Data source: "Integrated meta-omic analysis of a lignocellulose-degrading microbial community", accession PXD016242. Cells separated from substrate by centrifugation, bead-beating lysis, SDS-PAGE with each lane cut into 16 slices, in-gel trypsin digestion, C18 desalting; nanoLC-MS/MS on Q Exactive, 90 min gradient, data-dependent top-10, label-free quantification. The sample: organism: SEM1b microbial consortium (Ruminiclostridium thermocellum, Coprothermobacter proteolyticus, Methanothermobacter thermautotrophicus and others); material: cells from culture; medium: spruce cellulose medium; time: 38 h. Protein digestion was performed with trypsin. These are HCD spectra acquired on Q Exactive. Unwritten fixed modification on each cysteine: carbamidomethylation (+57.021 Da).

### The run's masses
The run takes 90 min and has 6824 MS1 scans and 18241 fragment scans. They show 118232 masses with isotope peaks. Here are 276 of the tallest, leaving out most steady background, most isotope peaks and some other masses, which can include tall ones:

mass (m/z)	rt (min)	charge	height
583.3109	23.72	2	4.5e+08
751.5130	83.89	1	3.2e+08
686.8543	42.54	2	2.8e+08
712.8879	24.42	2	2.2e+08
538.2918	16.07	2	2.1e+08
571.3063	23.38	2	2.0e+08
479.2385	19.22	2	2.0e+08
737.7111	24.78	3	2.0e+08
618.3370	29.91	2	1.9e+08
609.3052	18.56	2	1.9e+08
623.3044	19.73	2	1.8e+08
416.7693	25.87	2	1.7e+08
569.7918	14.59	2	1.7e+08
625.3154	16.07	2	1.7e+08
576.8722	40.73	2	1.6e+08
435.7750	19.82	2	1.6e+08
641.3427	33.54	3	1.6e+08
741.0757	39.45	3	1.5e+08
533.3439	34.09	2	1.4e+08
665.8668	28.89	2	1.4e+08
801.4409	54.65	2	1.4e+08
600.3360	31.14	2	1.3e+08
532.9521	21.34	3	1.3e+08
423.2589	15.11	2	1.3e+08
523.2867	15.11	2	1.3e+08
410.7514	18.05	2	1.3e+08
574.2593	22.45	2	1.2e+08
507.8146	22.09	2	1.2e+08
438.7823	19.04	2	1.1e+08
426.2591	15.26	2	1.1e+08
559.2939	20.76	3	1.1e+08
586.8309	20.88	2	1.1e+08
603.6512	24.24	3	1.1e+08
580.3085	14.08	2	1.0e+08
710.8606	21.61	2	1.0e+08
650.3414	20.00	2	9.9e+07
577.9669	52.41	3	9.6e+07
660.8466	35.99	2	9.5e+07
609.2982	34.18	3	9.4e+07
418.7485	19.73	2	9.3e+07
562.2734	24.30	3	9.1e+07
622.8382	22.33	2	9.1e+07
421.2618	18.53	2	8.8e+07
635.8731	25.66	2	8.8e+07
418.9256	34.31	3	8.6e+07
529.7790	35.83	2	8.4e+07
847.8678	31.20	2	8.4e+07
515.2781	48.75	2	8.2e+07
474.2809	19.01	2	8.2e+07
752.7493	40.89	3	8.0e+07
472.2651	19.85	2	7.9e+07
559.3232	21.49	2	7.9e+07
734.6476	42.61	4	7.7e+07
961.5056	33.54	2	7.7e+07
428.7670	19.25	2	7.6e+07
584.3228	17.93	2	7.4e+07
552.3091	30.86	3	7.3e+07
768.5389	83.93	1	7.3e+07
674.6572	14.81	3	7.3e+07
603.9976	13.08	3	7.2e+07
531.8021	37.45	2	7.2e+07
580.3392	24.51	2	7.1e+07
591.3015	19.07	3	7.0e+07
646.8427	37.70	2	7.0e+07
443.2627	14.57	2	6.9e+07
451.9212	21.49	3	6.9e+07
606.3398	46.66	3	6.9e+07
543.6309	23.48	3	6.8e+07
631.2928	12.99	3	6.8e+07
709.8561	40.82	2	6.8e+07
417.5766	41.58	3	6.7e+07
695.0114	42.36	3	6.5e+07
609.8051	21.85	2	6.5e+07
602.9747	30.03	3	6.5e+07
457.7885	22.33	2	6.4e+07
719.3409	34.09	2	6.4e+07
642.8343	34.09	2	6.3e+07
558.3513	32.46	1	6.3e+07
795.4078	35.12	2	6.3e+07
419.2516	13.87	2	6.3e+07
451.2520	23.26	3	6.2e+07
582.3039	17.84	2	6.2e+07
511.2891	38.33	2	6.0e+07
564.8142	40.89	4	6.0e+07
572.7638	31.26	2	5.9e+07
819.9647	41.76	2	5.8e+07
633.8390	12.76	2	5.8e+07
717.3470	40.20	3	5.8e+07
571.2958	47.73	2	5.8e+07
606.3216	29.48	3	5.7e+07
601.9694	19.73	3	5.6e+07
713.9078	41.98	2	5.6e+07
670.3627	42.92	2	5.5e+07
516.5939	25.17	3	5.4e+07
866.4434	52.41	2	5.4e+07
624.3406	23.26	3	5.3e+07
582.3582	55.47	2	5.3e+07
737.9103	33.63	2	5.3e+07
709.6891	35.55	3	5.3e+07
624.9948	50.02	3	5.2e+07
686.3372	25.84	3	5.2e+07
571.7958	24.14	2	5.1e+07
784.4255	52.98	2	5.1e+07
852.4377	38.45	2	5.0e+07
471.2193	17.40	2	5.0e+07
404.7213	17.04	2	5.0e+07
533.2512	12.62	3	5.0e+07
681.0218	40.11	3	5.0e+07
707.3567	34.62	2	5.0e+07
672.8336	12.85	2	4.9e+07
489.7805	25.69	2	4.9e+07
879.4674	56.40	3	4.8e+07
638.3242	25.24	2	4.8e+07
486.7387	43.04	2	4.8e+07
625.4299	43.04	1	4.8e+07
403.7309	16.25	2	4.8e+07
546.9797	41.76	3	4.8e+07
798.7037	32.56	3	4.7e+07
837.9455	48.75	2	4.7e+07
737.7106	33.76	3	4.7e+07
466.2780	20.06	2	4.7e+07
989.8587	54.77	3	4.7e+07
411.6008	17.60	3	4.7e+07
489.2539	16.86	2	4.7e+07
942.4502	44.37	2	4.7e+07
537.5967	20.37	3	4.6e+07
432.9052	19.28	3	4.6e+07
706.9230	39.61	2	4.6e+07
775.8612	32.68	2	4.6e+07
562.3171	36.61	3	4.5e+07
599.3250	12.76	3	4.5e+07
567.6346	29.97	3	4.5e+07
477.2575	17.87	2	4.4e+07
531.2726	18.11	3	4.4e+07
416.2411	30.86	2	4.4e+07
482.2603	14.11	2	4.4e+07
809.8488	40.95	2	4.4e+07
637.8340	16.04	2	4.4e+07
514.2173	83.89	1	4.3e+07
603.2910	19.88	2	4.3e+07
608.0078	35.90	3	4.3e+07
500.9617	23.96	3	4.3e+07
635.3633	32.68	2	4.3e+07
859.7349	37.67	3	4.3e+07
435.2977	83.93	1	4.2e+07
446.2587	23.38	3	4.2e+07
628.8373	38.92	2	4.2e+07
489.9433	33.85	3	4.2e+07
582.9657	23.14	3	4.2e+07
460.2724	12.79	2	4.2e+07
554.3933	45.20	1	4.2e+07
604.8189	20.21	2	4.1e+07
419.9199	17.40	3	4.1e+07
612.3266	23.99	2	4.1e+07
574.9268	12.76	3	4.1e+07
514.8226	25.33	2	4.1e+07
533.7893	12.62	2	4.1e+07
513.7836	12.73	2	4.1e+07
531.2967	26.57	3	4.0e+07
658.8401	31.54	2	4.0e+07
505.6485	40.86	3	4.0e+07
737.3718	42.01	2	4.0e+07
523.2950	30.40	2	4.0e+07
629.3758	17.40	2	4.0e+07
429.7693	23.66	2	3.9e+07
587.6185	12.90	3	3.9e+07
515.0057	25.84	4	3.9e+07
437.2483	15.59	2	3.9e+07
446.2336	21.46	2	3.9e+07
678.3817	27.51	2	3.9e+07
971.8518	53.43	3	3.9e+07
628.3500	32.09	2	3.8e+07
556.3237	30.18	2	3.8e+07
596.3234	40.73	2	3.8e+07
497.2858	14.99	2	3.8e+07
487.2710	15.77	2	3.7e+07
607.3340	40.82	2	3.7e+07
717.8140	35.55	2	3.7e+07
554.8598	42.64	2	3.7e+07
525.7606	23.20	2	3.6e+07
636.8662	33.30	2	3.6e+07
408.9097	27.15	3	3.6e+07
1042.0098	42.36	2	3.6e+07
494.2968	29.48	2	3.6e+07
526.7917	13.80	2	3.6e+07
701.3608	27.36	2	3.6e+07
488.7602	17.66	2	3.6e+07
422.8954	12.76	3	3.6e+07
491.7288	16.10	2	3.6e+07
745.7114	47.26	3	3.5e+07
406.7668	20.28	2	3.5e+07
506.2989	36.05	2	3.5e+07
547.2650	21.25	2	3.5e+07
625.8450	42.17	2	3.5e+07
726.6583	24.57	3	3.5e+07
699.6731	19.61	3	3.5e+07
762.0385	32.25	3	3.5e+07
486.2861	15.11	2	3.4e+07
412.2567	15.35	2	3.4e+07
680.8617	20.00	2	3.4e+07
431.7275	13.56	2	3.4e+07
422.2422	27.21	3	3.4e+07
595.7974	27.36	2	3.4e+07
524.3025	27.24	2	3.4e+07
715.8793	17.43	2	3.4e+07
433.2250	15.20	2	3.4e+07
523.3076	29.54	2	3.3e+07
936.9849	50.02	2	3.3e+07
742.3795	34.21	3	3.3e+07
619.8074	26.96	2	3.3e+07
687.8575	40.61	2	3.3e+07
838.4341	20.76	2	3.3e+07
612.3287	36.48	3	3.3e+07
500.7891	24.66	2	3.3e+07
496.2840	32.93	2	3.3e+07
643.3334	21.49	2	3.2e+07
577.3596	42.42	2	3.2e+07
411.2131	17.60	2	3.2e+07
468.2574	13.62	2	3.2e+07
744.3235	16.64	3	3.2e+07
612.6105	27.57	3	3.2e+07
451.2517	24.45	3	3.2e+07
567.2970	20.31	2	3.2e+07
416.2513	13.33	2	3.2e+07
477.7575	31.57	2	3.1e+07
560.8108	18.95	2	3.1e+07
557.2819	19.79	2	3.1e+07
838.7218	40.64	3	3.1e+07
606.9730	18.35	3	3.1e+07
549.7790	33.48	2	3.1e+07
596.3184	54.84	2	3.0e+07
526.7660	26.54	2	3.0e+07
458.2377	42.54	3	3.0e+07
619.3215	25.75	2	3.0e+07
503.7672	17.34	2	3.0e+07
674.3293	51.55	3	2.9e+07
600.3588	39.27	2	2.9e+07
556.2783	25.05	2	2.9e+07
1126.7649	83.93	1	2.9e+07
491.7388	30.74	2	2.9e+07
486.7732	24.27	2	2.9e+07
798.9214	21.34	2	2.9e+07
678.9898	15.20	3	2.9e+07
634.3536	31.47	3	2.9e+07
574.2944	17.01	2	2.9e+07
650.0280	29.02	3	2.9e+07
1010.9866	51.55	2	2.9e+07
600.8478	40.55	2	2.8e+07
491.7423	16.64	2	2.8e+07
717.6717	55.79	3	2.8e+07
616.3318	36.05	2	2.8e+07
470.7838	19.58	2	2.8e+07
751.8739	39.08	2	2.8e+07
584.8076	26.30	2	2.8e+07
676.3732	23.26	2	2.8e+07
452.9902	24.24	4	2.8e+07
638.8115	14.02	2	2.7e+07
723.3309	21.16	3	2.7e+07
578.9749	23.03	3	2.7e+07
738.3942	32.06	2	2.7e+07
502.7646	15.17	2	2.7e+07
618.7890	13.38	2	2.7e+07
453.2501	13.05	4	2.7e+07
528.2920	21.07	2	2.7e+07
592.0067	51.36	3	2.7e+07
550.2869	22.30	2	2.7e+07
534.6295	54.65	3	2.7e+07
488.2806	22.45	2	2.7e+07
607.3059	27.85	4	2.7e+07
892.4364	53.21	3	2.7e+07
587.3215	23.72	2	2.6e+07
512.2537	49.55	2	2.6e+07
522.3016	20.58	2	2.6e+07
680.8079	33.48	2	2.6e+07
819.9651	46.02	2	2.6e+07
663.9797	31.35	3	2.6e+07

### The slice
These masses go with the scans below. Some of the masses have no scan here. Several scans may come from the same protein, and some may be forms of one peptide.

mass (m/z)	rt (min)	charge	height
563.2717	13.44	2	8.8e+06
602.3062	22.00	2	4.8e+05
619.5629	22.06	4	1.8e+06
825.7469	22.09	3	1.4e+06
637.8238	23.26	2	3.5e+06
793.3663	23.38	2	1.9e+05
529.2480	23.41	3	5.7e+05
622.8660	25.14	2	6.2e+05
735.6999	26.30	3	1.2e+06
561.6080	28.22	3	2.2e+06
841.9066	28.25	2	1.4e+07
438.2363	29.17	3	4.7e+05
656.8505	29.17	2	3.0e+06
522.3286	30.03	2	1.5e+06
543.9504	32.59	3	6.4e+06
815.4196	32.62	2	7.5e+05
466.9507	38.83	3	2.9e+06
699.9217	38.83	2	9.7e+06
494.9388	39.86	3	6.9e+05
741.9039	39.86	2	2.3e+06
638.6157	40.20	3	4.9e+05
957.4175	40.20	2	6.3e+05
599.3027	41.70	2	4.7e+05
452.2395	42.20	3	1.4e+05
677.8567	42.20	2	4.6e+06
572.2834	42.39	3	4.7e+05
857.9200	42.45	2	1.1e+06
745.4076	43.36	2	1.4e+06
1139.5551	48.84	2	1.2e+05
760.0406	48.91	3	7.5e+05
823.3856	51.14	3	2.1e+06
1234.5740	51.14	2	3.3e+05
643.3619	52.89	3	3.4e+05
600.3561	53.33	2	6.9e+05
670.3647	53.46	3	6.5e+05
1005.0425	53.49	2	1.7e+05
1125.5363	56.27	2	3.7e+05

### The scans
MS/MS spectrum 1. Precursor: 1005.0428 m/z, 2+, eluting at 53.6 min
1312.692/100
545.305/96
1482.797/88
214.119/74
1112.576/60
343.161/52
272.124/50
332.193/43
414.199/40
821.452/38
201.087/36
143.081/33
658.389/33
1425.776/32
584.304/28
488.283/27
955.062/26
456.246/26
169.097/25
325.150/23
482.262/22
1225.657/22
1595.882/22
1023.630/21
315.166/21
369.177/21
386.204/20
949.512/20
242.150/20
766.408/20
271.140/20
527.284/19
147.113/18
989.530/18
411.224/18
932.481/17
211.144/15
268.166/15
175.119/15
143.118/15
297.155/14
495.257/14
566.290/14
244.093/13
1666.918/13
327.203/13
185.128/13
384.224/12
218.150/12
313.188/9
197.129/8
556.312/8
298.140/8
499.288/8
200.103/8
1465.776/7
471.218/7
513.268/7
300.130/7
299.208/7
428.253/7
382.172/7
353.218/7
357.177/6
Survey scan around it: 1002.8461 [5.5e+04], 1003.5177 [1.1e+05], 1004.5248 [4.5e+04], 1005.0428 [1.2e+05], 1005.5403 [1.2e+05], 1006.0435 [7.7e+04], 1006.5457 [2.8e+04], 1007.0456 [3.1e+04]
Candidates:
#1 AAAEALGLSLYQYIGGVNAK: 0.99
Marked peaks:
- 1312.692: y12
- 545.305: y6
- 1482.797: y14
- 214.119: b3
- 1112.576: y10
- 343.161: b4
- 272.124: int. AAE
- 332.193: y3
- 414.199: b5
- 821.452: y8
- 201.087: int. AE
- 143.081: b2
- 658.389: y7
- 1425.776: y13
- 584.304: b7
- 488.283: y5
- 325.150: b4-H2O
- 1225.657: y11
- 1595.882: y15
- 315.166: y3-NH3
- 386.204: a5
- 949.512: y9
- 242.150: int. ALG
- 766.408: b9-H2O
- 271.140: int. GVN
- 527.284: b6
- 147.113: y1
- 932.481: y9-NH3
- 566.290: b7-H2O
- 1666.918: y16
- 327.203: int. IGGV
- 185.128: int. AL
- 218.150: y2
- 556.312: a7
- 499.288: a6
- 1465.776: y14-NH3

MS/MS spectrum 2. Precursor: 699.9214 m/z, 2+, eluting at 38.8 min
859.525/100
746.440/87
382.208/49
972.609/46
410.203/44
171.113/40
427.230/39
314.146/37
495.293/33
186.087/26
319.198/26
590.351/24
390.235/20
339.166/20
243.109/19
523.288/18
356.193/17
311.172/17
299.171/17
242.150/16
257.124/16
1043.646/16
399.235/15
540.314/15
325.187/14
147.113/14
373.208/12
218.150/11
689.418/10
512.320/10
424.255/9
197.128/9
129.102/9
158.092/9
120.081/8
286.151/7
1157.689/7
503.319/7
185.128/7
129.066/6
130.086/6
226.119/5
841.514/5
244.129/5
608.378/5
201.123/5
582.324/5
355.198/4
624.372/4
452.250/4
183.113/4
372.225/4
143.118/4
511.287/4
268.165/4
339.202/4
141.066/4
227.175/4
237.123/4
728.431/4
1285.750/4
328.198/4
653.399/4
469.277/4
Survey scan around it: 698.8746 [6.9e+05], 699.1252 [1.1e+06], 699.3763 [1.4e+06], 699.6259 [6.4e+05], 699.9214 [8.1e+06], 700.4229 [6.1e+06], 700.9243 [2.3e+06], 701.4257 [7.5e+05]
Candidates:
#1 LGANAILGVSLATAK: 0.99
Marked peaks:
- 859.525: y9
- 746.440: y8
- 972.609: y10
- 410.203: b5-NH3
- 171.113: b2
- 427.230: b5
- 314.146: int. GANA
- 186.087: int. AN
- 319.198: y3
- 590.351: y6
- 390.235: y4
- 339.166: b4-NH3
- 243.109: int. GAN
- 523.288: b6-NH3
- 356.193: b4
- 299.171: int. NAI
- 242.150: b3
- 257.124: int. ANA
- 1043.646: y11
- 399.235: a5
- 540.314: b6
- 147.113: y1
- 373.208: y4-NH3
- 218.150: y2
- 689.418: y7
- 512.320: a6
- 129.102: y1-H2O
- 158.092: int. AN-CO
- 1157.689: y12
- 503.319: y5
- 185.128: int. AI
- 129.066: int. GA
- 130.086: y1-NH3
- 226.119: int. GVS-H2O
- 841.514: y9-H2O
- 244.129: int. GVS
- 201.123: y2-NH3
- 372.225: y4-H2O
- 143.118: a2
- 227.175: int. IL
- 728.431: y8-H2O
- 1285.750: y14
- 328.198: a4
- 653.399: b7

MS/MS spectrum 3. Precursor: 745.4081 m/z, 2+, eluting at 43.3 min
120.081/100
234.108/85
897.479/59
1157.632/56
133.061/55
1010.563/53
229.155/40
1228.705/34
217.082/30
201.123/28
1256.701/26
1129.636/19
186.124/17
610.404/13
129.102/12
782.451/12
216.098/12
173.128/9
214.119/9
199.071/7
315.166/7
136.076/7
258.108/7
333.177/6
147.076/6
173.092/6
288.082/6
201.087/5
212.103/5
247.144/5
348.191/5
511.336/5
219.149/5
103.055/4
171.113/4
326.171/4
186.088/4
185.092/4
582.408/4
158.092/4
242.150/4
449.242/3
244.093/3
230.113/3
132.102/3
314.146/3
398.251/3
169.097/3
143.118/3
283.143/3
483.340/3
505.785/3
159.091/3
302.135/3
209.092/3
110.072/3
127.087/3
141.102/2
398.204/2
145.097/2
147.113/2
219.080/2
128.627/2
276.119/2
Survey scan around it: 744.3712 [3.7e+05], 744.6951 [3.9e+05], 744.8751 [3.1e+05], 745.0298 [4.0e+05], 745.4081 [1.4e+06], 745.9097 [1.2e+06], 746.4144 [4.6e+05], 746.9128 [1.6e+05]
Candidates:
#1 RIQLVGDDLFVTN: 0.99
Marked peaks:
- 120.081: imm F
- 234.108: y2
- 897.479: b8
- 1157.632: b10
- 133.061: y1
- 1010.563: b9
- 1228.705: a11
- 217.082: y2-NH3
- 201.123: int. VT
- 1256.701: b11
- 1129.636: a10
- 610.404: b5
- 782.451: b7
- 216.098: y2-H2O
- 173.128: int. VT-CO
- 315.166: y3-H2O
- 333.177: y3
- 288.082: int. GDD
- 247.144: int. FV
- 348.191: int. FVT
- 511.336: b4
- 219.149: int. FV-CO
- 582.408: a5
- 242.150: int. IQ
- 449.242: b8^2
- 398.251: b3
- 483.340: a4
- 505.785: b9^2

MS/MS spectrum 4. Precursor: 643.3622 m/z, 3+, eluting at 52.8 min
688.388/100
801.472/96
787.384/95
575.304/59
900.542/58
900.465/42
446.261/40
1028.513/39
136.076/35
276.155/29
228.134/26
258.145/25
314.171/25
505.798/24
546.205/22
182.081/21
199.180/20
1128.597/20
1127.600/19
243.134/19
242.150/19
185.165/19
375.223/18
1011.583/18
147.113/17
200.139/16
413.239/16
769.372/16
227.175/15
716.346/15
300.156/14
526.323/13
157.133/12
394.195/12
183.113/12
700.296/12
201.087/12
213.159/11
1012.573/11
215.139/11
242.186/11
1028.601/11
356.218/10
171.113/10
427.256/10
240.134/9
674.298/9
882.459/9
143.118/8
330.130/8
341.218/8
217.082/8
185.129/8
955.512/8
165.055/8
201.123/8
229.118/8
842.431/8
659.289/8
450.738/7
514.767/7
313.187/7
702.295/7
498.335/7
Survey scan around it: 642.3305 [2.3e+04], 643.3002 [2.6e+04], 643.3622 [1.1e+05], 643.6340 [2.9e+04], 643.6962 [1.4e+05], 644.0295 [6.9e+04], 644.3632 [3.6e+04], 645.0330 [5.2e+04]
Candidates:
#1 LKTDEEAIQVILEAVEK: 0.99
Marked peaks:
- 688.388: y6
- 801.472: y7
- 787.384: b7
- 575.304: y5
- 900.542: y8
- 900.465: b8
- 446.261: y4
- 276.155: y2
- 228.134: int. QV
- 258.145: y2-H2O
- 314.171: int. EAI
- 505.798: y9-H2O^2
- 199.180: int. IL-CO
- 1128.597: b10 M+1
- 1127.600: b10
- 243.134: int. LE
- 242.150: int. IQ
- 185.165: int. VI-CO
- 375.223: y3
- 147.113: y1
- 200.139: int. QV-CO
- 413.239: int. LEAV
- 769.372: b7-H2O
- 227.175: int. IL
- 716.346: b6
- 300.156: int. EAV
- 157.133: int. AI-CO
- 394.195: b7^2
- 201.087: int. EA
- 213.159: int. VI
- 215.139: int. LE-CO
- 242.186: b2
- 1028.601: y9
- 356.218: int. ILE
- 171.113: int. AV
- 427.256: int. ILEA
- 882.459: b8-H2O
- 143.118: int. AV-CO
- 330.130: int. EEA
- 341.218: int. IQV
- 217.082: int. TD
- 185.129: int. AI
- 201.123: int. VE-CO
- 229.118: int. VE
- 450.738: b8^2
- 514.767: b9^2
- 313.187: int. AIQ

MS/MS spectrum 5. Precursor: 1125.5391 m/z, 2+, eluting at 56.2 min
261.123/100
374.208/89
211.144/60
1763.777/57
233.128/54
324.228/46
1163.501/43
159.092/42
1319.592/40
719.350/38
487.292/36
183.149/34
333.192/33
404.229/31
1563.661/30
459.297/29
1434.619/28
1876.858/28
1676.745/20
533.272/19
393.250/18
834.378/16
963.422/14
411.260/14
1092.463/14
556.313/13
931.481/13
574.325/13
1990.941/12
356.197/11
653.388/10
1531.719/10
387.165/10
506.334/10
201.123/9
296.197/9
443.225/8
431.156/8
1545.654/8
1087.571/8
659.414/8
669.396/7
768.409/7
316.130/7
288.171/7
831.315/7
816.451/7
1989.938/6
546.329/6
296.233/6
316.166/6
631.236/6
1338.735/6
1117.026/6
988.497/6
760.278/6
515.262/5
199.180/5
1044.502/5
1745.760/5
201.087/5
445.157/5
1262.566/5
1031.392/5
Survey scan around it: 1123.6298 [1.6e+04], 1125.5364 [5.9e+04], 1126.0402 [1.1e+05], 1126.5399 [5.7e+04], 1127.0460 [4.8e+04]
Candidates: unassigned

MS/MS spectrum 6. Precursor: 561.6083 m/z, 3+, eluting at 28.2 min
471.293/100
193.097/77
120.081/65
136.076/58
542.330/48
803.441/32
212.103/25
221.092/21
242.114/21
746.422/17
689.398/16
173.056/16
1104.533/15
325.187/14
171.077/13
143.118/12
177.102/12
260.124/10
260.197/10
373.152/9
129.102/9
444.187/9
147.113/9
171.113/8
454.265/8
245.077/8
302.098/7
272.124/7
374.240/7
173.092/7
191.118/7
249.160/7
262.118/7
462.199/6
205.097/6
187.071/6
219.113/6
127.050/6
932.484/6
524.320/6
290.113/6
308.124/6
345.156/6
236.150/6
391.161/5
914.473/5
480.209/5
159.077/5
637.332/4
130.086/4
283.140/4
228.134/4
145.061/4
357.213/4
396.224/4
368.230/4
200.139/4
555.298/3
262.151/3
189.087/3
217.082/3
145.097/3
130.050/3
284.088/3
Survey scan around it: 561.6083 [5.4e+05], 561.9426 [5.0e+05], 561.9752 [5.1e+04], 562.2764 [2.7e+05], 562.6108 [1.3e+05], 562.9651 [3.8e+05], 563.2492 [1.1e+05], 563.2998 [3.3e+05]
Candidates:
#1 GYSTAVGDEGGFAPNLK: 0.99
Marked peaks:
- 471.293: y4
- 193.097: a2
- 120.081: imm F
- 136.076: imm Y
- 542.330: y5
- 803.441: y8
- 212.103: int. PN
- 221.092: b2
- 242.114: int. STA-H2O
- 746.422: y7
- 689.398: y6
- 173.056: int. GD
- 1104.533: y11
- 325.187: int. PNL
- 171.077: int. ST-H2O
- 143.118: int. AV-CO
- 177.102: int. GF-CO
- 260.124: int. STA
- 260.197: y2
- 129.102: y1-H2O
- 147.113: y1
- 171.113: int. AV
- 454.265: y4-NH3
- 245.077: int. DE
- 302.098: int. GDE
- 272.124: int. VGD
- 374.240: y3
- 173.092: int. TA
- 191.118: int. FA-CO
- 262.118: int. GGF
- 462.199: b5-H2O
- 205.097: int. GF
- 187.071: int. EG
- 219.113: int. FA
- 932.484: y9
- 290.113: b3-H2O
- 308.124: b3
- 236.150: y4^2
- 391.161: b4-H2O
- 914.473: y9-H2O
- 480.209: b5
- 159.077: int. EG-CO
- 130.086: y1-NH3
- 283.140: int. APN
- 228.134: int. NL
- 145.061: int. GD-CO
- 357.213: y3-NH3
- 396.224: int. APNL
- 200.139: int. NL-CO
- 189.087: int. ST
- 217.082: int. DE-CO
- 145.097: int. TA-CO
- 284.088: int. GDE-H2O

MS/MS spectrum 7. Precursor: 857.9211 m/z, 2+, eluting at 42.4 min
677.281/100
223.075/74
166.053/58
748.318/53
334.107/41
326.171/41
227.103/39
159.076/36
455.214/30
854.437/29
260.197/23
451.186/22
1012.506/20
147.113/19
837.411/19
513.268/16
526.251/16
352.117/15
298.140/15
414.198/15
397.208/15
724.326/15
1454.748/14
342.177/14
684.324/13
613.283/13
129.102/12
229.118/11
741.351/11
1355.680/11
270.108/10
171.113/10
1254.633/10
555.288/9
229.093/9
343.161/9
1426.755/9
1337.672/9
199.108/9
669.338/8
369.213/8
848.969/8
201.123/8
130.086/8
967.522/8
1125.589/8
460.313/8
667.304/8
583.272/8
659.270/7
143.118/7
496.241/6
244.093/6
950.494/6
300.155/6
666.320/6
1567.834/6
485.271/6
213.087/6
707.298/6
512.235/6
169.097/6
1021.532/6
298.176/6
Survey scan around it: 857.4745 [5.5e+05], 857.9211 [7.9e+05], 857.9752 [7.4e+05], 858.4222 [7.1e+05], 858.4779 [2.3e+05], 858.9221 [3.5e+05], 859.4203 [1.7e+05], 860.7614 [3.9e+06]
Candidates:
#1 AVENVNNIIAPEVEGM[Oxidation]: 0.99
Marked peaks:
- 677.281: y6
- 223.075: y2
- 166.053: y1
- 748.318: y7
- 334.107: y3-H2O
- 326.171: int. PEV
- 227.103: int. PE
- 159.076: y2-CH4SO
- 455.214: int. PEVE
- 854.437: b8
- 451.186: y4
- 837.411: b8-NH3
- 513.268: b5
- 352.117: y3
- 298.140: int. APE
- 414.198: b4
- 397.208: int. APEV
- 724.326: b7-NH3
- 342.177: int. NNI
- 684.324: y7-CH4SO
- 613.283: y6-CH4SO
- 229.118: int. VE
- 741.351: b7
- 171.113: b2
- 229.093: int. NN
- 343.161: int. VEN
- 199.108: int. PE-CO
- 201.123: int. VE-CO
- 967.522: b9
- 659.270: y6-H2O
- 143.118: a2
- 496.241: b5-NH3
- 244.093: int. EN
- 950.494: b9-NH3
- 300.155: b3
- 485.271: a5
- 512.235: int. PEVEG
- 169.097: int. AP
- 1021.532: b10-NH3

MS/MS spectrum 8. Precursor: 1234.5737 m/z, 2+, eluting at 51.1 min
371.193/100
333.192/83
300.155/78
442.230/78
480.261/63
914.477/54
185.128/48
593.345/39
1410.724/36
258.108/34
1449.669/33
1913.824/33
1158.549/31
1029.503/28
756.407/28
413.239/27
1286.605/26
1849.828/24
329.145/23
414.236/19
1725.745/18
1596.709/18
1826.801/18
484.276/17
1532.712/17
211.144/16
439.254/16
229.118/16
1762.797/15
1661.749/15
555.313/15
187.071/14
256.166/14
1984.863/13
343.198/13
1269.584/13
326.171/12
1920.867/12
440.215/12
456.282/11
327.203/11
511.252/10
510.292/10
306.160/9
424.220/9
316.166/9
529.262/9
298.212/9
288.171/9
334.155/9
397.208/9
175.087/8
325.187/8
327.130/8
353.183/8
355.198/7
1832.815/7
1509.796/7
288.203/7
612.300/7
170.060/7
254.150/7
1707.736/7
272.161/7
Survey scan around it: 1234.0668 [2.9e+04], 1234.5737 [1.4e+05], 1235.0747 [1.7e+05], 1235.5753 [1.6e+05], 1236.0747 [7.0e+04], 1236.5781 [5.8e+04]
Candidates:
#1 LAIDAASTEM[Oxidation]YQEDGTYLFWK: 0.99
Marked peaks:
- 371.193: int. AIDA
- 333.192: y2
- 300.155: int. AID
- 480.261: y3
- 914.477: y7
- 185.128: b2
- 593.345: y4
- 258.108: int. QE
- 1449.669: y11
- 1913.824: y15
- 1158.549: y9
- 1029.503: y8
- 756.407: y5
- 413.239: b4
- 1286.605: y10
- 1849.828: y15-CH4SO
- 1725.745: y13
- 1596.709: y12
- 1826.801: y14
- 484.276: b5
- 1532.712: y12-CH4SO
- 229.118: int. ID
- 1762.797: y14-CH4SO
- 1661.749: y13-CH4SO
- 555.313: b6
- 187.071: int. DA
- 1984.863: y16
- 1269.584: y10-NH3
- 1920.867: y16-CH4SO
- 456.282: a5
- 306.160: int. FW-CO
- 424.220: int. YLF
- 316.166: y2-NH3
- 298.212: b3
- 334.155: int. FW
- 1707.736: y13-H2O

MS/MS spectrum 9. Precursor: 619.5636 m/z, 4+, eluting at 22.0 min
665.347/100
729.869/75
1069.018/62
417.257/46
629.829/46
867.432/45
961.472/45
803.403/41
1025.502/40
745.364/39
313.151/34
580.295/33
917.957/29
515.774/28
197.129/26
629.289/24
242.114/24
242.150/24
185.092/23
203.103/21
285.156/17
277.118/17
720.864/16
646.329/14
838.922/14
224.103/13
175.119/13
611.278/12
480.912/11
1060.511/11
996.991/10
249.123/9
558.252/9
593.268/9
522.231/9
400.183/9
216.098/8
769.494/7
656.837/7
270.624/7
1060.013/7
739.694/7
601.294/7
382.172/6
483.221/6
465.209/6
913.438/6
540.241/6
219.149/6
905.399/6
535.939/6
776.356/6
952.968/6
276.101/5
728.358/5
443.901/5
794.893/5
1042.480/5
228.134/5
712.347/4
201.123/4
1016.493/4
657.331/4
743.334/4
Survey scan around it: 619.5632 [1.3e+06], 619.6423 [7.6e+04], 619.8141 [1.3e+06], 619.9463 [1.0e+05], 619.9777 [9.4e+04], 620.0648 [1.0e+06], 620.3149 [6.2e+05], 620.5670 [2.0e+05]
Candidates:
#1 AAVPSGASTGAFEAVELRDNDKNR: 0.99
Marked peaks:
- 665.347: y11^2
- 729.869: y12^2
- 1069.018: y20^2
- 417.257: y3
- 629.829: y10^2
- 867.432: y15^2
- 961.472: y17^2
- 803.403: y13^2
- 1025.502: y19^2
- 745.364: y21^3
- 313.151: int. PSGA
- 580.295: y9^2
- 917.957: y16^2
- 515.774: y8^2
- 197.129: int. VP
- 242.114: int. PSG
- 242.150: b3
- 185.092: int. PS
- 277.118: int. FE
- 720.864: y12-H2O^2
- 646.329: y5
- 838.922: y14^2
- 224.103: int. PSG-H2O
- 175.119: y1
- 1060.511: y20-NH3^2
- 996.991: y18^2
- 249.123: int. FE-CO
- 400.183: int. PSGAS
- 216.098: int. SGA
- 656.837: y11-NH3^2
- 1060.013: y20-H2O^2
- 535.939: y13^3
- 952.968: y17-NH3^2
- 443.901: y11^3
- 794.893: y13-NH3^2
- 1016.493: y19-H2O^2

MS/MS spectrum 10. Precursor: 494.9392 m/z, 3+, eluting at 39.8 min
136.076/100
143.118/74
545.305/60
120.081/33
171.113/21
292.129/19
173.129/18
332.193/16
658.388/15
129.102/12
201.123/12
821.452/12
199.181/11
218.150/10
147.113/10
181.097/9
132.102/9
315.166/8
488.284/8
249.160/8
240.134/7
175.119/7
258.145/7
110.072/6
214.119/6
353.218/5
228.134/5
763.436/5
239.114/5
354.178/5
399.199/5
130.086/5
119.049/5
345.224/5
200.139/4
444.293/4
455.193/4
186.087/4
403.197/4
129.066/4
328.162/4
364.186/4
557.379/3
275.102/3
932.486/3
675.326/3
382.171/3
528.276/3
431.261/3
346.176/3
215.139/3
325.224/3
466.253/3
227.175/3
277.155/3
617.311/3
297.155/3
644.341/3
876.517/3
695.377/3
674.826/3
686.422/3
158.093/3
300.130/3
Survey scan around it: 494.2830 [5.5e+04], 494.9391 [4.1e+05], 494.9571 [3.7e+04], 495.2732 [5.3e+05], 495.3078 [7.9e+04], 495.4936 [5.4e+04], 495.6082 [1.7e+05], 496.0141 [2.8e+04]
Relative to scan 1, the neutral mass is about 526.28 Da lighter. The peaks in common include that scan's y1, y2, y3, y5, y6, y7 and y8.
Candidates:
#1 GLSLYQYIGGVNAK: 0.99
Marked peaks:
- 136.076: imm Y
- 143.118: a2
- 545.305: y6
- 171.113: b2
- 292.129: int. YQ
- 332.193: y3
- 658.388: y7
- 129.102: y1-H2O
- 201.123: y2-NH3
- 821.452: y8
- 218.150: y2
- 147.113: y1
- 315.166: y3-NH3
- 488.284: y5
- 249.160: int. LY-CO
- 240.134: b3-H2O
- 258.145: b3
- 214.119: int. VN
- 353.218: b4-H2O
- 228.134: int. IGG
- 130.086: y1-NH3
- 200.139: y2-H2O
- 455.193: int. YQY
- 186.087: int. NA
- 328.162: int. GGVN
- 364.186: int. SLY
- 932.486: y9-NH3
- 528.276: y6-NH3
- 431.261: y4
- 346.176: int. SLY-H2O
- 277.155: int. LY
- 644.341: b6-H2O
- 158.093: int. NA-CO

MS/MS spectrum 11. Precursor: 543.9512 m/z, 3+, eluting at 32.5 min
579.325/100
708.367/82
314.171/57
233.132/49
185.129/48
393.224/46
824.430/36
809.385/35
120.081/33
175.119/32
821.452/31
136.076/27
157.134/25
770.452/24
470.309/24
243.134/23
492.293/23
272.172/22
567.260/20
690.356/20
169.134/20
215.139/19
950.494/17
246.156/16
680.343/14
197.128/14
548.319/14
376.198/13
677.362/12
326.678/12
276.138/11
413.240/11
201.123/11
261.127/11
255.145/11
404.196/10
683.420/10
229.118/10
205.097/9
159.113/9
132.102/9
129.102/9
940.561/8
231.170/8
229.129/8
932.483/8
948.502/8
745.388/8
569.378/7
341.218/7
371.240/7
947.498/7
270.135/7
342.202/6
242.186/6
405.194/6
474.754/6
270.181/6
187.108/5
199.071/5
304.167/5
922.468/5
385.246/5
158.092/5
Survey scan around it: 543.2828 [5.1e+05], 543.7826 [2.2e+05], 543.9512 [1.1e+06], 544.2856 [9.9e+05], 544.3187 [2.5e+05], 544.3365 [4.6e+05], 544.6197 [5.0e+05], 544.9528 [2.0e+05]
Candidates:
#1 M[Oxidation]KQYLEIESVFAR: 0.99
Marked peaks:
- 579.325: y5
- 708.367: y6
- 393.224: y3
- 809.385: b6
- 120.081: imm F
- 175.119: y1
- 821.452: y7
- 136.076: imm Y
- 243.134: int. LE
- 492.293: y4
- 567.260: b4
- 690.356: y6-H2O
- 215.139: int. LE-CO
- 950.494: y8
- 246.156: y2
- 680.343: b5
- 376.198: a3
- 276.138: b2
- 404.196: b3
- 159.113: int. SV-CO
- 229.129: y2-NH3
- 932.483: y8-H2O
- 745.388: b6-CH4SO
- 405.194: b6^2
- 187.108: int. SV
- 922.468: b7
- 158.092: y1-NH3

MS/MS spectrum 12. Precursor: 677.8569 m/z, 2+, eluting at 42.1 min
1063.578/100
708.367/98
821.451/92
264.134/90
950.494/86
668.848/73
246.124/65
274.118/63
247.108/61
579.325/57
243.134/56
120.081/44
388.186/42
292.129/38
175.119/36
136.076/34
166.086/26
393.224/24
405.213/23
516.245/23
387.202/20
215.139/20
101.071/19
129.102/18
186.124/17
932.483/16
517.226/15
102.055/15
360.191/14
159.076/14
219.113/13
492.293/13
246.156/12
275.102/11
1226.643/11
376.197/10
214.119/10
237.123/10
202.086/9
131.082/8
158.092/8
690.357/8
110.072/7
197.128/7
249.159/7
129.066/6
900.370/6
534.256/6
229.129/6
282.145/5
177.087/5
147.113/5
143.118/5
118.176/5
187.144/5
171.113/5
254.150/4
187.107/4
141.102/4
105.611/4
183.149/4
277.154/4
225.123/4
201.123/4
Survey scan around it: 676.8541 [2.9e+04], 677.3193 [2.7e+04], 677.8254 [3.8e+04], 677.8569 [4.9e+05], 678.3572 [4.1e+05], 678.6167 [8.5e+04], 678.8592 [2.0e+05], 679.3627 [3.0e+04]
Against scan 11, this peptide measures about 275.13 Da lighter. Recurring here: scan 11's y1, y2, y3, y4, y5, y6, y7 and y8. Moved by the same mass: scan 11's b4 to 292.129 (b2 here), b5 to 405.213 (b3 here), b6 to 534.256 (b4 here).
Candidates:
#1 QYLEIESVFAR: 0.99
Marked peaks:
- 1063.578: y9
- 708.367: y6
- 821.451: y7
- 264.134: a2
- 950.494: y8
- 668.848: prec-H2O^2
- 274.118: b2-H2O
- 579.325: y5
- 243.134: int. LE
- 120.081: imm F
- 388.186: b3-NH3
- 292.129: b2
- 175.119: y1
- 136.076: imm Y
- 393.224: y3
- 405.213: b3
- 516.245: b4-H2O
- 387.202: b3-H2O
- 215.139: int. LE-CO
- 101.071: a1
- 932.483: y8-H2O
- 517.226: b4-NH3
- 102.055: imm E
- 219.113: int. FA
- 492.293: y4
- 246.156: y2
- 275.102: b2-NH3
- 1226.643: y10
- 376.197: y3-NH3
- 158.092: y1-NH3
- 690.357: y6-H2O
- 249.159: int. YL-CO
- 534.256: b4
- 229.129: y2-NH3
- 187.107: int. SV
- 277.154: int. YL
- 225.123: int. LE-H2O

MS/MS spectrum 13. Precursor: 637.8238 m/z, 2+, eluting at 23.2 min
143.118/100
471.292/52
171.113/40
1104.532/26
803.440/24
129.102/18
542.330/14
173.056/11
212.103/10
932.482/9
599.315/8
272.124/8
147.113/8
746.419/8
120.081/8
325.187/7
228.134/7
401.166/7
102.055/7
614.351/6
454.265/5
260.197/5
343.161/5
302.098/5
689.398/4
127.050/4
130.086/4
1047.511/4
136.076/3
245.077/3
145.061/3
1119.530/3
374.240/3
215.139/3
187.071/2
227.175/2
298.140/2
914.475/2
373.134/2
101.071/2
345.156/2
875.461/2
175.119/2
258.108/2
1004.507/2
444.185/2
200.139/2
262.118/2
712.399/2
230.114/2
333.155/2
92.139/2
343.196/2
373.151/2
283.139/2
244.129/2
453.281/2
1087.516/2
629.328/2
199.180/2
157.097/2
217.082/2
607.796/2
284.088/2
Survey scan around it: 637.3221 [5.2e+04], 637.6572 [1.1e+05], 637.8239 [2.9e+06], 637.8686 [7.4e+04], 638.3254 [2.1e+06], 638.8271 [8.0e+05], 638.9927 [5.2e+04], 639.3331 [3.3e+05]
Relative to scan 6, this peptide measures about 408.17 Da lighter. Shared peaks include that scan's y3, y4, y5, y6, y7, y8, y9 and y11.
Candidates:
#1 AVGDEGGFAPNLK: 0.99
Marked peaks:
- 143.118: a2
- 471.292: y4
- 171.113: b2
- 1104.532: y11
- 803.440: y8
- 129.102: y1-H2O
- 542.330: y5
- 173.056: int. GD
- 212.103: int. PN
- 932.482: y9
- 272.124: int. VGD
- 147.113: y1
- 746.419: y7
- 120.081: imm F
- 325.187: int. PNL
- 228.134: b3
- 401.166: int. VGDE
- 102.055: imm E
- 454.265: y4-NH3
- 260.197: y2
- 343.161: b4
- 302.098: int. GDE
- 689.398: y6
- 130.086: y1-NH3
- 1047.511: y10
- 245.077: int. DE
- 145.061: int. GD-CO
- 374.240: y3
- 187.071: int. EG
- 914.475: y9-H2O
- 200.139: a3
- 262.118: int. GGF
- 333.155: int. GGFA
- 283.139: int. APN
- 453.281: y4-H2O
- 157.097: int. VG
- 217.082: int. DE-CO
- 284.088: int. GDE-H2O

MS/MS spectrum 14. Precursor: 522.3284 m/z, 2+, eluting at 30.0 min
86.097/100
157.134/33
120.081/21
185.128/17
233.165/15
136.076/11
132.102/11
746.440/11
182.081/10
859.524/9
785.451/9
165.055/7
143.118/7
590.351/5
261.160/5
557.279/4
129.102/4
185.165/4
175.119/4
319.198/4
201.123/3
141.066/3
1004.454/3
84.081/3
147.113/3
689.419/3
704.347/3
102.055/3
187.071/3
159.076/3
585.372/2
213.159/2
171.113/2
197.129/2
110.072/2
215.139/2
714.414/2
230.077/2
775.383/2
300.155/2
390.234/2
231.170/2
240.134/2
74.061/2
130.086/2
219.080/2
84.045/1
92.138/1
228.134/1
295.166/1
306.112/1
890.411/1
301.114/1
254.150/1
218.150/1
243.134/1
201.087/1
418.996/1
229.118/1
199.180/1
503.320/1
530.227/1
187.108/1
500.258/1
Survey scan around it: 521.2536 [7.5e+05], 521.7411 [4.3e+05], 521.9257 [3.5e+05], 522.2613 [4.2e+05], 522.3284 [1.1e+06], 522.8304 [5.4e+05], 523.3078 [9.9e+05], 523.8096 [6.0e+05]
Against scan 2, this peptide measures about 355.19 Da lighter. The peaks in common include scan 2's y2, y3, y4, y5, y6, y7, y8 and y9. Shifted by that mass: that scan's b6 to 185.128 (b2 here).
Candidates:
#1 AILGVSLATAK: 0.99
Marked peaks:
- 86.097: imm L/I
- 157.134: a2
- 185.128: b2
- 746.440: y8
- 859.524: y9
- 143.118: int. LG-CO
- 590.351: y6
- 129.102: y1-H2O
- 319.198: y3
- 201.123: y2-NH3
- 84.081: imm K-NH3
- 147.113: y1
- 689.419: y7
- 171.113: int. LG
- 390.234: y4
- 74.061: imm T
- 130.086: y1-NH3
- 218.150: y2
- 503.320: y5
- 187.108: int. VS

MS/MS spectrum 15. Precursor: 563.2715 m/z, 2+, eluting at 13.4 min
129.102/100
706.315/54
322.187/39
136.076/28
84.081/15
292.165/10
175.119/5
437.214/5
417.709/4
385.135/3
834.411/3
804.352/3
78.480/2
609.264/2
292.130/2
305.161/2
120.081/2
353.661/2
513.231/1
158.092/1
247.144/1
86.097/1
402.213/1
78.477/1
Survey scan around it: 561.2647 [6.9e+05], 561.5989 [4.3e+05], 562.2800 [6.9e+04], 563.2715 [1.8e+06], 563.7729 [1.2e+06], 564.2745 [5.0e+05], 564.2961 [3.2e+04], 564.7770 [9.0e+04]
Candidates:
#1 AGYKPGDDFR: 0.99
Marked peaks:
- 706.315: y6
- 322.187: y2
- 136.076: imm Y
- 84.081: imm K-NH3
- 292.165: int. YK
- 175.119: y1
- 437.214: y3
- 417.709: y7^2
- 385.135: int. PGDD
- 834.411: y7
- 804.352: b8
- 609.264: y5
- 292.130: b3
- 305.161: y2-NH3
- 120.081: imm F
- 353.661: y6^2
- 158.092: y1-NH3
- 402.213: b4-H2O

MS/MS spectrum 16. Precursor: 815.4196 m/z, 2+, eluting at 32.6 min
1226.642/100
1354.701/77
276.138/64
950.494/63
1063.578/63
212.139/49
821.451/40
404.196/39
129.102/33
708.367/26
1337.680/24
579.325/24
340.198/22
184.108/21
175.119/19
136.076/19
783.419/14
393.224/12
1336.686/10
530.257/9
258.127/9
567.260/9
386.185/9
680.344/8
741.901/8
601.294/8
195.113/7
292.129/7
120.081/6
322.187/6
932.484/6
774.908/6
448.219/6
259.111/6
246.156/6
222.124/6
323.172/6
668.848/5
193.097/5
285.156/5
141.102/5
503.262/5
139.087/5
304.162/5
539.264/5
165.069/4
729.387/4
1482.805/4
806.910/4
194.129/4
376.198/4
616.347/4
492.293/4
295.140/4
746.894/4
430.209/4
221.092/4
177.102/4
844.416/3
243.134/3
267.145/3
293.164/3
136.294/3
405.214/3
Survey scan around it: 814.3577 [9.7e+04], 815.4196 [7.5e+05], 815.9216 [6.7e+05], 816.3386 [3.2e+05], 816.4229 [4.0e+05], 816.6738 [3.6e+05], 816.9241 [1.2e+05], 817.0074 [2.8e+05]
The same neutral mass as scan 11, in a different charge state and at about the same time. Recurring here: scan 11's y1, y2, y3, y4, y5, y6, y7 and y8.
Candidates:
#1 M[Oxidation]KQYLEIESVFAR: 0.99
Marked peaks:
- 1226.642: y10
- 1354.701: y11
- 276.138: b2
- 950.494: y8
- 1063.578: y9
- 212.139: b2-CH4SO
- 821.451: y7
- 404.196: b3
- 708.367: y6
- 1337.680: y11-NH3
- 579.325: y5
- 340.198: b3-CH4SO
- 175.119: y1
- 136.076: imm Y
- 783.419: prec-CH4SO^2
- 393.224: y3
- 1336.686: y11-H2O
- 258.127: b2-H2O
- 567.260: b4
- 386.185: b3-H2O
- 680.344: b5
- 741.901: y12^2
- 292.129: int. QY
- 120.081: imm F
- 932.484: y8-H2O
- 259.111: b2-NH3
- 246.156: y2
- 668.848: y11-H2O^2
- 503.262: b4-CH4SO
- 539.264: a4
- 1482.805: y12
- 806.910: prec-NH3^2
- 376.198: a3
- 616.347: b5-CH4SO
- 492.293: y4
- 243.134: int. LE
- 405.214: int. QYL

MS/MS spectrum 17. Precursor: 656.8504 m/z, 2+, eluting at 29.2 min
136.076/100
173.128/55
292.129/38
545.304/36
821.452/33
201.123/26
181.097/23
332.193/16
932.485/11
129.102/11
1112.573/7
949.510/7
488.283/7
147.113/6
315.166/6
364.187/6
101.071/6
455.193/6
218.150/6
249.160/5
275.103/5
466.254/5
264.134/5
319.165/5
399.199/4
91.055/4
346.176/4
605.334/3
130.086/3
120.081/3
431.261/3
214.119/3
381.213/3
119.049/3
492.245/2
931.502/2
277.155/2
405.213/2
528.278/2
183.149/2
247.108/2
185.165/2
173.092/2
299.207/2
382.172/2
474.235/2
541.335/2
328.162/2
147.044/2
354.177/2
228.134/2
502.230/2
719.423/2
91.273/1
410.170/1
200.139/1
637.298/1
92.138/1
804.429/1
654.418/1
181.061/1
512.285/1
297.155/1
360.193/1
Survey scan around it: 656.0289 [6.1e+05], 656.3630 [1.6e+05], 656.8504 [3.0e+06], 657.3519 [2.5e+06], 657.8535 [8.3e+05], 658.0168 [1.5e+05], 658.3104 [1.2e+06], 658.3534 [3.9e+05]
Compared with scan 10, the neutral mass is about 170.11 Da lighter. Recurring here: scan 10's y1, y2, y3, y4, y5, y6 and y8.
Candidates:
#1 SLYQYIGGVNAK: 0.99
Marked peaks:
- 136.076: imm Y
- 173.128: a2
- 292.129: int. YQ
- 545.304: y6
- 821.452: y8
- 201.123: b2
- 332.193: y3
- 932.485: y9-NH3
- 129.102: y1-H2O
- 1112.573: y10
- 949.510: y9
- 488.283: y5
- 147.113: y1
- 315.166: y3-NH3
- 364.187: b3
- 101.071: imm Q
- 455.193: int. YQY
- 218.150: y2
- 249.160: int. LY-CO
- 264.134: int. YQ-CO
- 346.176: b3-H2O
- 130.086: y1-NH3
- 431.261: y4
- 214.119: int. VN
- 492.245: b4
- 277.155: int. LY
- 405.213: int. LYQ
- 528.278: y6-NH3
- 474.235: b4-H2O
- 328.162: int. GGVN
- 228.134: int. IGG
- 200.139: y2-H2O
- 637.298: b5-H2O
- 804.429: y8-NH3

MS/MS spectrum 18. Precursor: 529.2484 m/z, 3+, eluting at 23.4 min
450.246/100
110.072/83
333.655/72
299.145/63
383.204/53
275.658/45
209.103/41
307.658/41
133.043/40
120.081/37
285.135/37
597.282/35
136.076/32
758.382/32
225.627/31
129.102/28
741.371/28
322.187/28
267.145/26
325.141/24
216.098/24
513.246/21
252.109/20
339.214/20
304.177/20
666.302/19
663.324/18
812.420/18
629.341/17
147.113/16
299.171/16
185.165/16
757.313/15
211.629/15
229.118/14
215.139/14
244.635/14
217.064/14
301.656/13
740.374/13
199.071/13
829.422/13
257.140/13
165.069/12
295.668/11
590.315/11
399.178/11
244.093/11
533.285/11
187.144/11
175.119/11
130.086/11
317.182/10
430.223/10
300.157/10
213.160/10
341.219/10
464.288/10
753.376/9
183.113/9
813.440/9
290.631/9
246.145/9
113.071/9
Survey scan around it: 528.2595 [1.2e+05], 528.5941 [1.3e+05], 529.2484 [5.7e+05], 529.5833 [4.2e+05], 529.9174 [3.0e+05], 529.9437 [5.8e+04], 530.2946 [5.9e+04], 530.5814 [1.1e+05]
Candidates:
#1 HALQM[Oxidation]CAEVFHNL: 0.99
Marked peaks:
- 450.246: b4
- 110.072: imm H
- 299.145: b5^2
- 383.204: y3
- 209.103: b2
- 133.043: imm C(cam)
- 120.081: imm F
- 285.135: int. FH
- 597.282: b5
- 758.382: y6
- 225.627: b4^2
- 322.187: b3
- 513.246: y4-NH3
- 252.109: int. HN
- 304.177: b3-H2O
- 629.341: y5
- 757.313: b6
- 229.118: y2-NH3
- 740.374: y6-H2O
- 829.422: y7
- 257.140: int. FH-CO
- 399.178: int. FHN
- 533.285: b5-CH4SO
- 300.157: int. AEV
- 290.631: b5-NH3^2
- 246.145: y2

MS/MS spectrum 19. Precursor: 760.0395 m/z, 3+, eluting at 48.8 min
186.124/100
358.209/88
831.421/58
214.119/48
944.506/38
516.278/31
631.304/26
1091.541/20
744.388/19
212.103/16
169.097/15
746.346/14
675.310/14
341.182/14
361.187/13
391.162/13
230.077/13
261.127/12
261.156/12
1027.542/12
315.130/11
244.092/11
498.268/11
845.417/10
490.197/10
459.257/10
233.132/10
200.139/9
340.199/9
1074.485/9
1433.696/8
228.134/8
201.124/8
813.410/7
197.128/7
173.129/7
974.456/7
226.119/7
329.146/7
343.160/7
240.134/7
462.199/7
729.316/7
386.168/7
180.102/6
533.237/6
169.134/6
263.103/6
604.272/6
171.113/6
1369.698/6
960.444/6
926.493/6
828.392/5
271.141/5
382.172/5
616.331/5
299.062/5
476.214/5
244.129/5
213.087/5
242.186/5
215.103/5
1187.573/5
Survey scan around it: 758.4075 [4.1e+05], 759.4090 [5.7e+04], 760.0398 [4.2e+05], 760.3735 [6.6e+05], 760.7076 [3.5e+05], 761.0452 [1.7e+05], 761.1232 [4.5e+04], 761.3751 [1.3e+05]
Candidates:
#1 NVFDQAAVDNLM[Oxidation]ISLDGTPNK: 0.99
Marked peaks:
- 186.124: a2
- 358.209: y3
- 831.421: y8
- 214.119: b2
- 944.506: y9
- 516.278: y5
- 631.304: y6
- 1091.541: y10
- 744.388: y7
- 212.103: int. PN
- 746.346: b7
- 675.310: b6
- 341.182: y3-NH3
- 361.187: b3
- 391.162: int. FDQ
- 230.077: int. DN
- 261.127: int. LM[Oxidation]
- 261.156: y2
- 1027.542: y10-CH4SO
- 315.130: int. DQA
- 244.092: int. DQ
- 498.268: y5-H2O
- 845.417: b8
- 490.197: int. DNLM[Oxidation]
- 459.257: y4
- 233.132: int. LM[Oxidation]-CO
- 200.139: int. NL-CO
- 340.199: y3-H2O
- 1074.485: b10
- 1433.696: y13
- 228.134: int. NL
- 201.124: int. IS
- 813.410: y8-H2O
- 173.129: int. IS-CO
- 329.146: int. VDN
- 343.160: int. DNL
- 462.199: int. FDQA
- 729.316: b7-NH3
- 386.168: int. DQAA
- 263.103: int. FD
- 604.272: b5
- 171.113: int. AV
- 1369.698: y13-CH4SO
- 960.444: b9
- 926.493: y9-H2O
- 828.392: b8-NH3
- 271.141: int. QAA
- 476.214: b4
- 244.129: y2-NH3
- 215.103: int. VD
- 1187.573: b11

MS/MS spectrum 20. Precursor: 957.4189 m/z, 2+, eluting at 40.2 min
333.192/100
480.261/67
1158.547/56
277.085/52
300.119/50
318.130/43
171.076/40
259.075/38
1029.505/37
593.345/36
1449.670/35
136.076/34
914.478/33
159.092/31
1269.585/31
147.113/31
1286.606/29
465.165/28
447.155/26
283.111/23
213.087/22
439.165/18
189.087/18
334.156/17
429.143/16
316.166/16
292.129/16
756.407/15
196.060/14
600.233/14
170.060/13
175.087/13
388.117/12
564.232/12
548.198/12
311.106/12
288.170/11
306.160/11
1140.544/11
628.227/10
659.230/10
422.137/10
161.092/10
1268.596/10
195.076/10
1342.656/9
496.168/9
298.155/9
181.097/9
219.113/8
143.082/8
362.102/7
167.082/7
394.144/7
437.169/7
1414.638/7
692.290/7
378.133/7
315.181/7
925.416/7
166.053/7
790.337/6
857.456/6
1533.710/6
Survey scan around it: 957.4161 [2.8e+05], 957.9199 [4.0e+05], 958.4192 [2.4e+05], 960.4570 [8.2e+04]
Compared with scan 8, this peptide measures about 554.31 Da lighter. The peaks in common include scan 8's y3, y4, y5, y7, y8, y9, y10 and y11.
Candidates:
#1 STEM[Oxidation]YQEDGTYLFWK: 0.99
Marked peaks:
- 333.192: y2
- 480.261: y3
- 1158.547: y9
- 277.085: int. EM[Oxidation]
- 300.119: b3-H2O
- 318.130: b3
- 171.076: b2-H2O
- 259.075: int. EM[Oxidation]-H2O
- 1029.505: y8
- 593.345: y4
- 1449.670: y11
- 136.076: imm Y
- 914.478: y7
- 159.092: imm W
- 1269.585: y10-NH3
- 147.113: y1
- 1286.606: y10
- 465.165: b4
- 447.155: b4-H2O
- 283.111: int. M[Oxidation]Y-CO
- 439.165: int. M[Oxidation]YQ
- 189.087: b2
- 334.156: int. FW
- 316.166: y2-NH3
- 292.129: int. YQ
- 756.407: y5
- 600.233: a5
- 564.232: b5-CH4SO
- 311.106: int. M[Oxidation]Y
- 306.160: int. FW-CO
- 1140.544: y9-H2O
- 628.227: b5
- 161.092: a2
- 1268.596: y10-H2O
- 437.169: a4
- 692.290: b6-CH4SO
- 378.133: int. TEM[Oxidation]
- 315.181: y2-H2O
- 925.416: prec-CH4SO^2
- 790.337: y12-NH3^2
- 857.456: y6

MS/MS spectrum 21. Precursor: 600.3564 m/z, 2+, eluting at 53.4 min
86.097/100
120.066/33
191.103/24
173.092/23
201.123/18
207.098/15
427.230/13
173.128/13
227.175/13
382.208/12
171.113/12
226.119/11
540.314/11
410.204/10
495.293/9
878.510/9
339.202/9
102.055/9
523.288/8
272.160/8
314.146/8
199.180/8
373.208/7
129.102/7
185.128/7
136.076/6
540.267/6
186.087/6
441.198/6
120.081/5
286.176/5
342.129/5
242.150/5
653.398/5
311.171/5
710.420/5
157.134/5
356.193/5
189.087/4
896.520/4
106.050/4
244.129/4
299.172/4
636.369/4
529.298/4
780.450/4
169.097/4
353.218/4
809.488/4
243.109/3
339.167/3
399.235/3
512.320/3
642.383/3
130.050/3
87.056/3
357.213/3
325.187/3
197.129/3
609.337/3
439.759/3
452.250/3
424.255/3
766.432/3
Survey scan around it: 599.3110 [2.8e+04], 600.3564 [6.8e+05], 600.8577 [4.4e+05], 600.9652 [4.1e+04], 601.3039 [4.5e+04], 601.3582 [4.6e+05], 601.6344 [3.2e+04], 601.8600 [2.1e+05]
Compared with scan 2, the neutral mass is about 199.13 Da lighter. Shared peaks include that scan's b2, b3, b4, b5, b6 and b7. Shifted by that mass: that scan's y3 to 120.066 (y1 here), y4 to 191.103 (y2 here).
Candidates:
#1 LGANAILGVSLAT: 0.99
Marked peaks:
- 86.097: imm L/I
- 120.066: y1
- 191.103: y2
- 173.092: y2-H2O
- 201.123: int. SL
- 427.230: b5
- 173.128: int. SL-CO
- 227.175: int. IL
- 171.113: b2
- 226.119: int. GVS-H2O
- 540.314: b6
- 410.204: b5-NH3
- 878.510: b10-H2O
- 102.055: y1-H2O
- 523.288: b6-NH3
- 272.160: int. SLA
- 314.146: int. GANA
- 199.180: int. IL-CO
- 373.208: y4-H2O
- 185.128: int. AI
- 186.087: int. AN
- 286.176: y3-H2O
- 242.150: b3
- 653.398: b7
- 710.420: b8
- 157.134: int. AI-CO
- 356.193: b4
- 896.520: b10
- 244.129: int. GVS
- 299.172: int. NAI
- 636.369: b7-NH3
- 529.298: y6-H2O
- 809.488: b9
- 243.109: int. GAN
- 339.167: b4-NH3
- 399.235: a5
- 512.320: a6
- 642.383: y7-H2O
- 87.056: imm N
- 357.213: int. LGVS

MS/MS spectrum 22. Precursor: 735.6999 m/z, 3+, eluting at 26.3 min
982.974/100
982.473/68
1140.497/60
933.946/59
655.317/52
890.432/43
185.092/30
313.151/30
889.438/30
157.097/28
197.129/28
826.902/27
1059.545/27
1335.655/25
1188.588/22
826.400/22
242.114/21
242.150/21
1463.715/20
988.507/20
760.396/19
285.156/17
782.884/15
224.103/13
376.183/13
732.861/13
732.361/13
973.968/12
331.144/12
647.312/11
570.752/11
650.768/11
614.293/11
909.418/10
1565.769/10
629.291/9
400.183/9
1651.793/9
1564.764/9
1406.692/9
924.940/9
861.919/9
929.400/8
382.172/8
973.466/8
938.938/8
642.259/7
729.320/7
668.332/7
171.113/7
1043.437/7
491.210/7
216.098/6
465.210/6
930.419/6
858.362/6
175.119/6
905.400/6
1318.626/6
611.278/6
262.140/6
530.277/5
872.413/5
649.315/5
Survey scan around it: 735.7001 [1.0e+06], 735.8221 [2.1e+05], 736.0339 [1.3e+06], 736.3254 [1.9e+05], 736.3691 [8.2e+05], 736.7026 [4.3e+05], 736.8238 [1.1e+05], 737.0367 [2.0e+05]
Relative to scan 9, this peptide measures about 270.15 Da lighter. Shared peaks include that scan's b3. Moved by the same mass, divided by the ion's charge: scan 9's y5 to 376.183 (y3 here), y11^2 to 530.277 (y9^2 here), y13^2 to 668.332 (y11^2 here), y15^2 to 732.361 (y13^2 here), y16^2 to 782.884 (y14^2 here).
Candidates:
#1 AAVPSGASTGAFEAVELRDNDK: 0.99
Marked peaks:
- 982.974: y19^2 M+1
- 982.473: y19^2
- 933.946: y18^2
- 655.317: y19^3
- 890.432: y17^2
- 185.092: int. PS
- 313.151: int. PSGA
- 889.438: y7
- 157.097: int. PS-CO
- 197.129: int. VP
- 826.902: y15^2 M+1
- 1059.545: y9
- 1335.655: y11
- 1188.588: y10
- 826.400: y15^2
- 242.114: int. PSG
- 242.150: b3
- 1463.715: y13
- 988.507: y8
- 760.396: y6
- 782.884: y14^2
- 224.103: int. PSG-H2O
- 376.183: y3
- 732.861: y13^2 M+1
- 732.361: y13^2
- 973.968: y19-NH3^2
- 647.312: y5
- 1565.769: y14 M+1
- 400.183: int. PSGAS
- 1651.793: y15
- 1564.764: y14
- 1406.692: y12
- 924.940: y18-H2O^2
- 861.919: y16^2
- 973.466: y19-H2O^2
- 668.332: y11^2
- 171.113: int. AV
- 491.210: y4
- 216.098: int. SGA
- 1318.626: y11-NH3
- 262.140: y2
- 530.277: y9^2
- 872.413: y7-NH3

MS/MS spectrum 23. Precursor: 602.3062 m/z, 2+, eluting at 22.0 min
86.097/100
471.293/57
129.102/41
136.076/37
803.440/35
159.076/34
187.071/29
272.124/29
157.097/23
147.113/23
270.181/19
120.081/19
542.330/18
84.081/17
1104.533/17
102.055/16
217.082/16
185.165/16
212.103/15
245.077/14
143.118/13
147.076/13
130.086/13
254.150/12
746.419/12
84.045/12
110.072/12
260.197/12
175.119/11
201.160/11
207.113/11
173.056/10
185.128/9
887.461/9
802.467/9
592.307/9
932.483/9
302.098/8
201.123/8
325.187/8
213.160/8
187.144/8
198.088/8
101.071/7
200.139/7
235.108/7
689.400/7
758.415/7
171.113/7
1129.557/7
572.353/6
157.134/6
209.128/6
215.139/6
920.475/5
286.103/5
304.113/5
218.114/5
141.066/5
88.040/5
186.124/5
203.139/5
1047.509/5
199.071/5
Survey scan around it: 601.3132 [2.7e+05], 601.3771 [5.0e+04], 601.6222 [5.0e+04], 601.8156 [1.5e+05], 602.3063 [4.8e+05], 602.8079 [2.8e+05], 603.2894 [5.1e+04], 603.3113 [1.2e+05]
Compared with scan 13, this peptide measures about 71.04 Da lighter. The peaks in common include scan 13's y4, y5, y6, y7, y8, y9, y10 and y11. Shifted by that mass: that scan's b3 to 157.097 (b2 here), b4 to 272.124 (b3 here).
Candidates:
#1 VGDEGGFAPNLK: 0.99
Marked peaks:
- 86.097: imm L/I
- 471.293: y4
- 129.102: a2
- 803.440: y8
- 159.076: int. EG-CO
- 187.071: int. EG
- 272.124: b3
- 157.097: b2
- 147.113: y1
- 120.081: imm F
- 542.330: y5
- 84.081: imm K-NH3
- 1104.533: y11
- 102.055: imm E
- 217.082: int. DE-CO
- 212.103: int. PN
- 245.077: int. DE
- 130.086: y1-NH3
- 746.419: y7
- 84.045: imm E-H2O
- 260.197: y2
- 173.056: int. GD
- 932.483: y9
- 302.098: int. GDE
- 325.187: int. PNL
- 689.400: y6
- 88.040: imm D
- 1047.509: y10

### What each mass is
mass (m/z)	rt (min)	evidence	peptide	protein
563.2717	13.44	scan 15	AGYKPGDDFR	eno
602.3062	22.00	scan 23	VGDEGGFAPNLK	eno
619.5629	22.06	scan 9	AAVPSGASTGAFEAVELRDNDKNR	eno
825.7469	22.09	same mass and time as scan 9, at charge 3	AAVPSGASTGAFEAVELRDNDKNR	eno
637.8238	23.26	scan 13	AVGDEGGFAPNLK	eno
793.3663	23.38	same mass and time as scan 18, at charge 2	HALQM[Oxidation]CAEVFHNL	eno
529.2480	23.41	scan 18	HALQM[Oxidation]CAEVFHNL	eno
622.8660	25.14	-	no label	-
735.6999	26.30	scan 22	AAVPSGASTGAFEAVELRDNDK	eno
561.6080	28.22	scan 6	GYSTAVGDEGGFAPNLK	eno
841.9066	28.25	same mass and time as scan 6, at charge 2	GYSTAVGDEGGFAPNLK	eno
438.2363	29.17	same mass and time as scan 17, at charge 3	SLYQYIGGVNAK	eno
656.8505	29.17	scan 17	SLYQYIGGVNAK	eno
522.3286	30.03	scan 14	AILGVSLATAK	eno
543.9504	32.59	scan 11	M[Oxidation]KQYLEIESVFAR	eno
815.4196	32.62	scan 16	M[Oxidation]KQYLEIESVFAR	eno
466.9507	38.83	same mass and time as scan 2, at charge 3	LGANAILGVSLATAK	eno
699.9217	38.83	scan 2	LGANAILGVSLATAK	eno
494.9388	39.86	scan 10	GLSLYQYIGGVNAK	eno
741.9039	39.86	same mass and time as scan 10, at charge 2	GLSLYQYIGGVNAK	eno
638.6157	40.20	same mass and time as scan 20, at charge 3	STEM[Oxidation]YQEDGTYLFWK	eno
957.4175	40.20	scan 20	STEM[Oxidation]YQEDGTYLFWK	eno
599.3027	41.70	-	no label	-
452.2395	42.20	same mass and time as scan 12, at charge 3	QYLEIESVFAR	eno
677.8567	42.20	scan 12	QYLEIESVFAR	eno
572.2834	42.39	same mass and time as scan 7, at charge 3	AVENVNNIIAPEVEGM[Oxidation]	eno
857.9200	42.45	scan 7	AVENVNNIIAPEVEGM[Oxidation]	eno
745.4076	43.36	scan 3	RIQLVGDDLFVTN	eno
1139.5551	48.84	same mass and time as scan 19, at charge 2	NVFDQAAVDNLM[Oxidation]ISLDGTPNK	eno
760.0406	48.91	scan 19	NVFDQAAVDNLM[Oxidation]ISLDGTPNK	eno
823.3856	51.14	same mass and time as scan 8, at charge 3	LAIDAASTEM[Oxidation]YQEDGTYLFWK	eno
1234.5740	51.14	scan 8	LAIDAASTEM[Oxidation]YQEDGTYLFWK	eno
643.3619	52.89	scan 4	LKTDEEAIQVILEAVEK	eno
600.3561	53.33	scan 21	LGANAILGVSLAT	eno
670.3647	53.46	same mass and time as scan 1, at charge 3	AAAEALGLSLYQYIGGVNAK	eno
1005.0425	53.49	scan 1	AAAEALGLSLYQYIGGVNAK	eno
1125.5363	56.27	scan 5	no label	-

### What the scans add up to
- Scans 1, 2, 3, 4, 6, 7, 8, 9, 10, 11, 12, 13, 14, 15, 16, 17, 18, 19, 20, 21, 22 and 23: 21 peptides of Enolase (eno, A3DBQ5, Acetivibrio thermocellus). These scans cover residues 1-13, 38-61, 70-106, 109-143, 180-192, 200-262 and 310-322 of its 433 residues.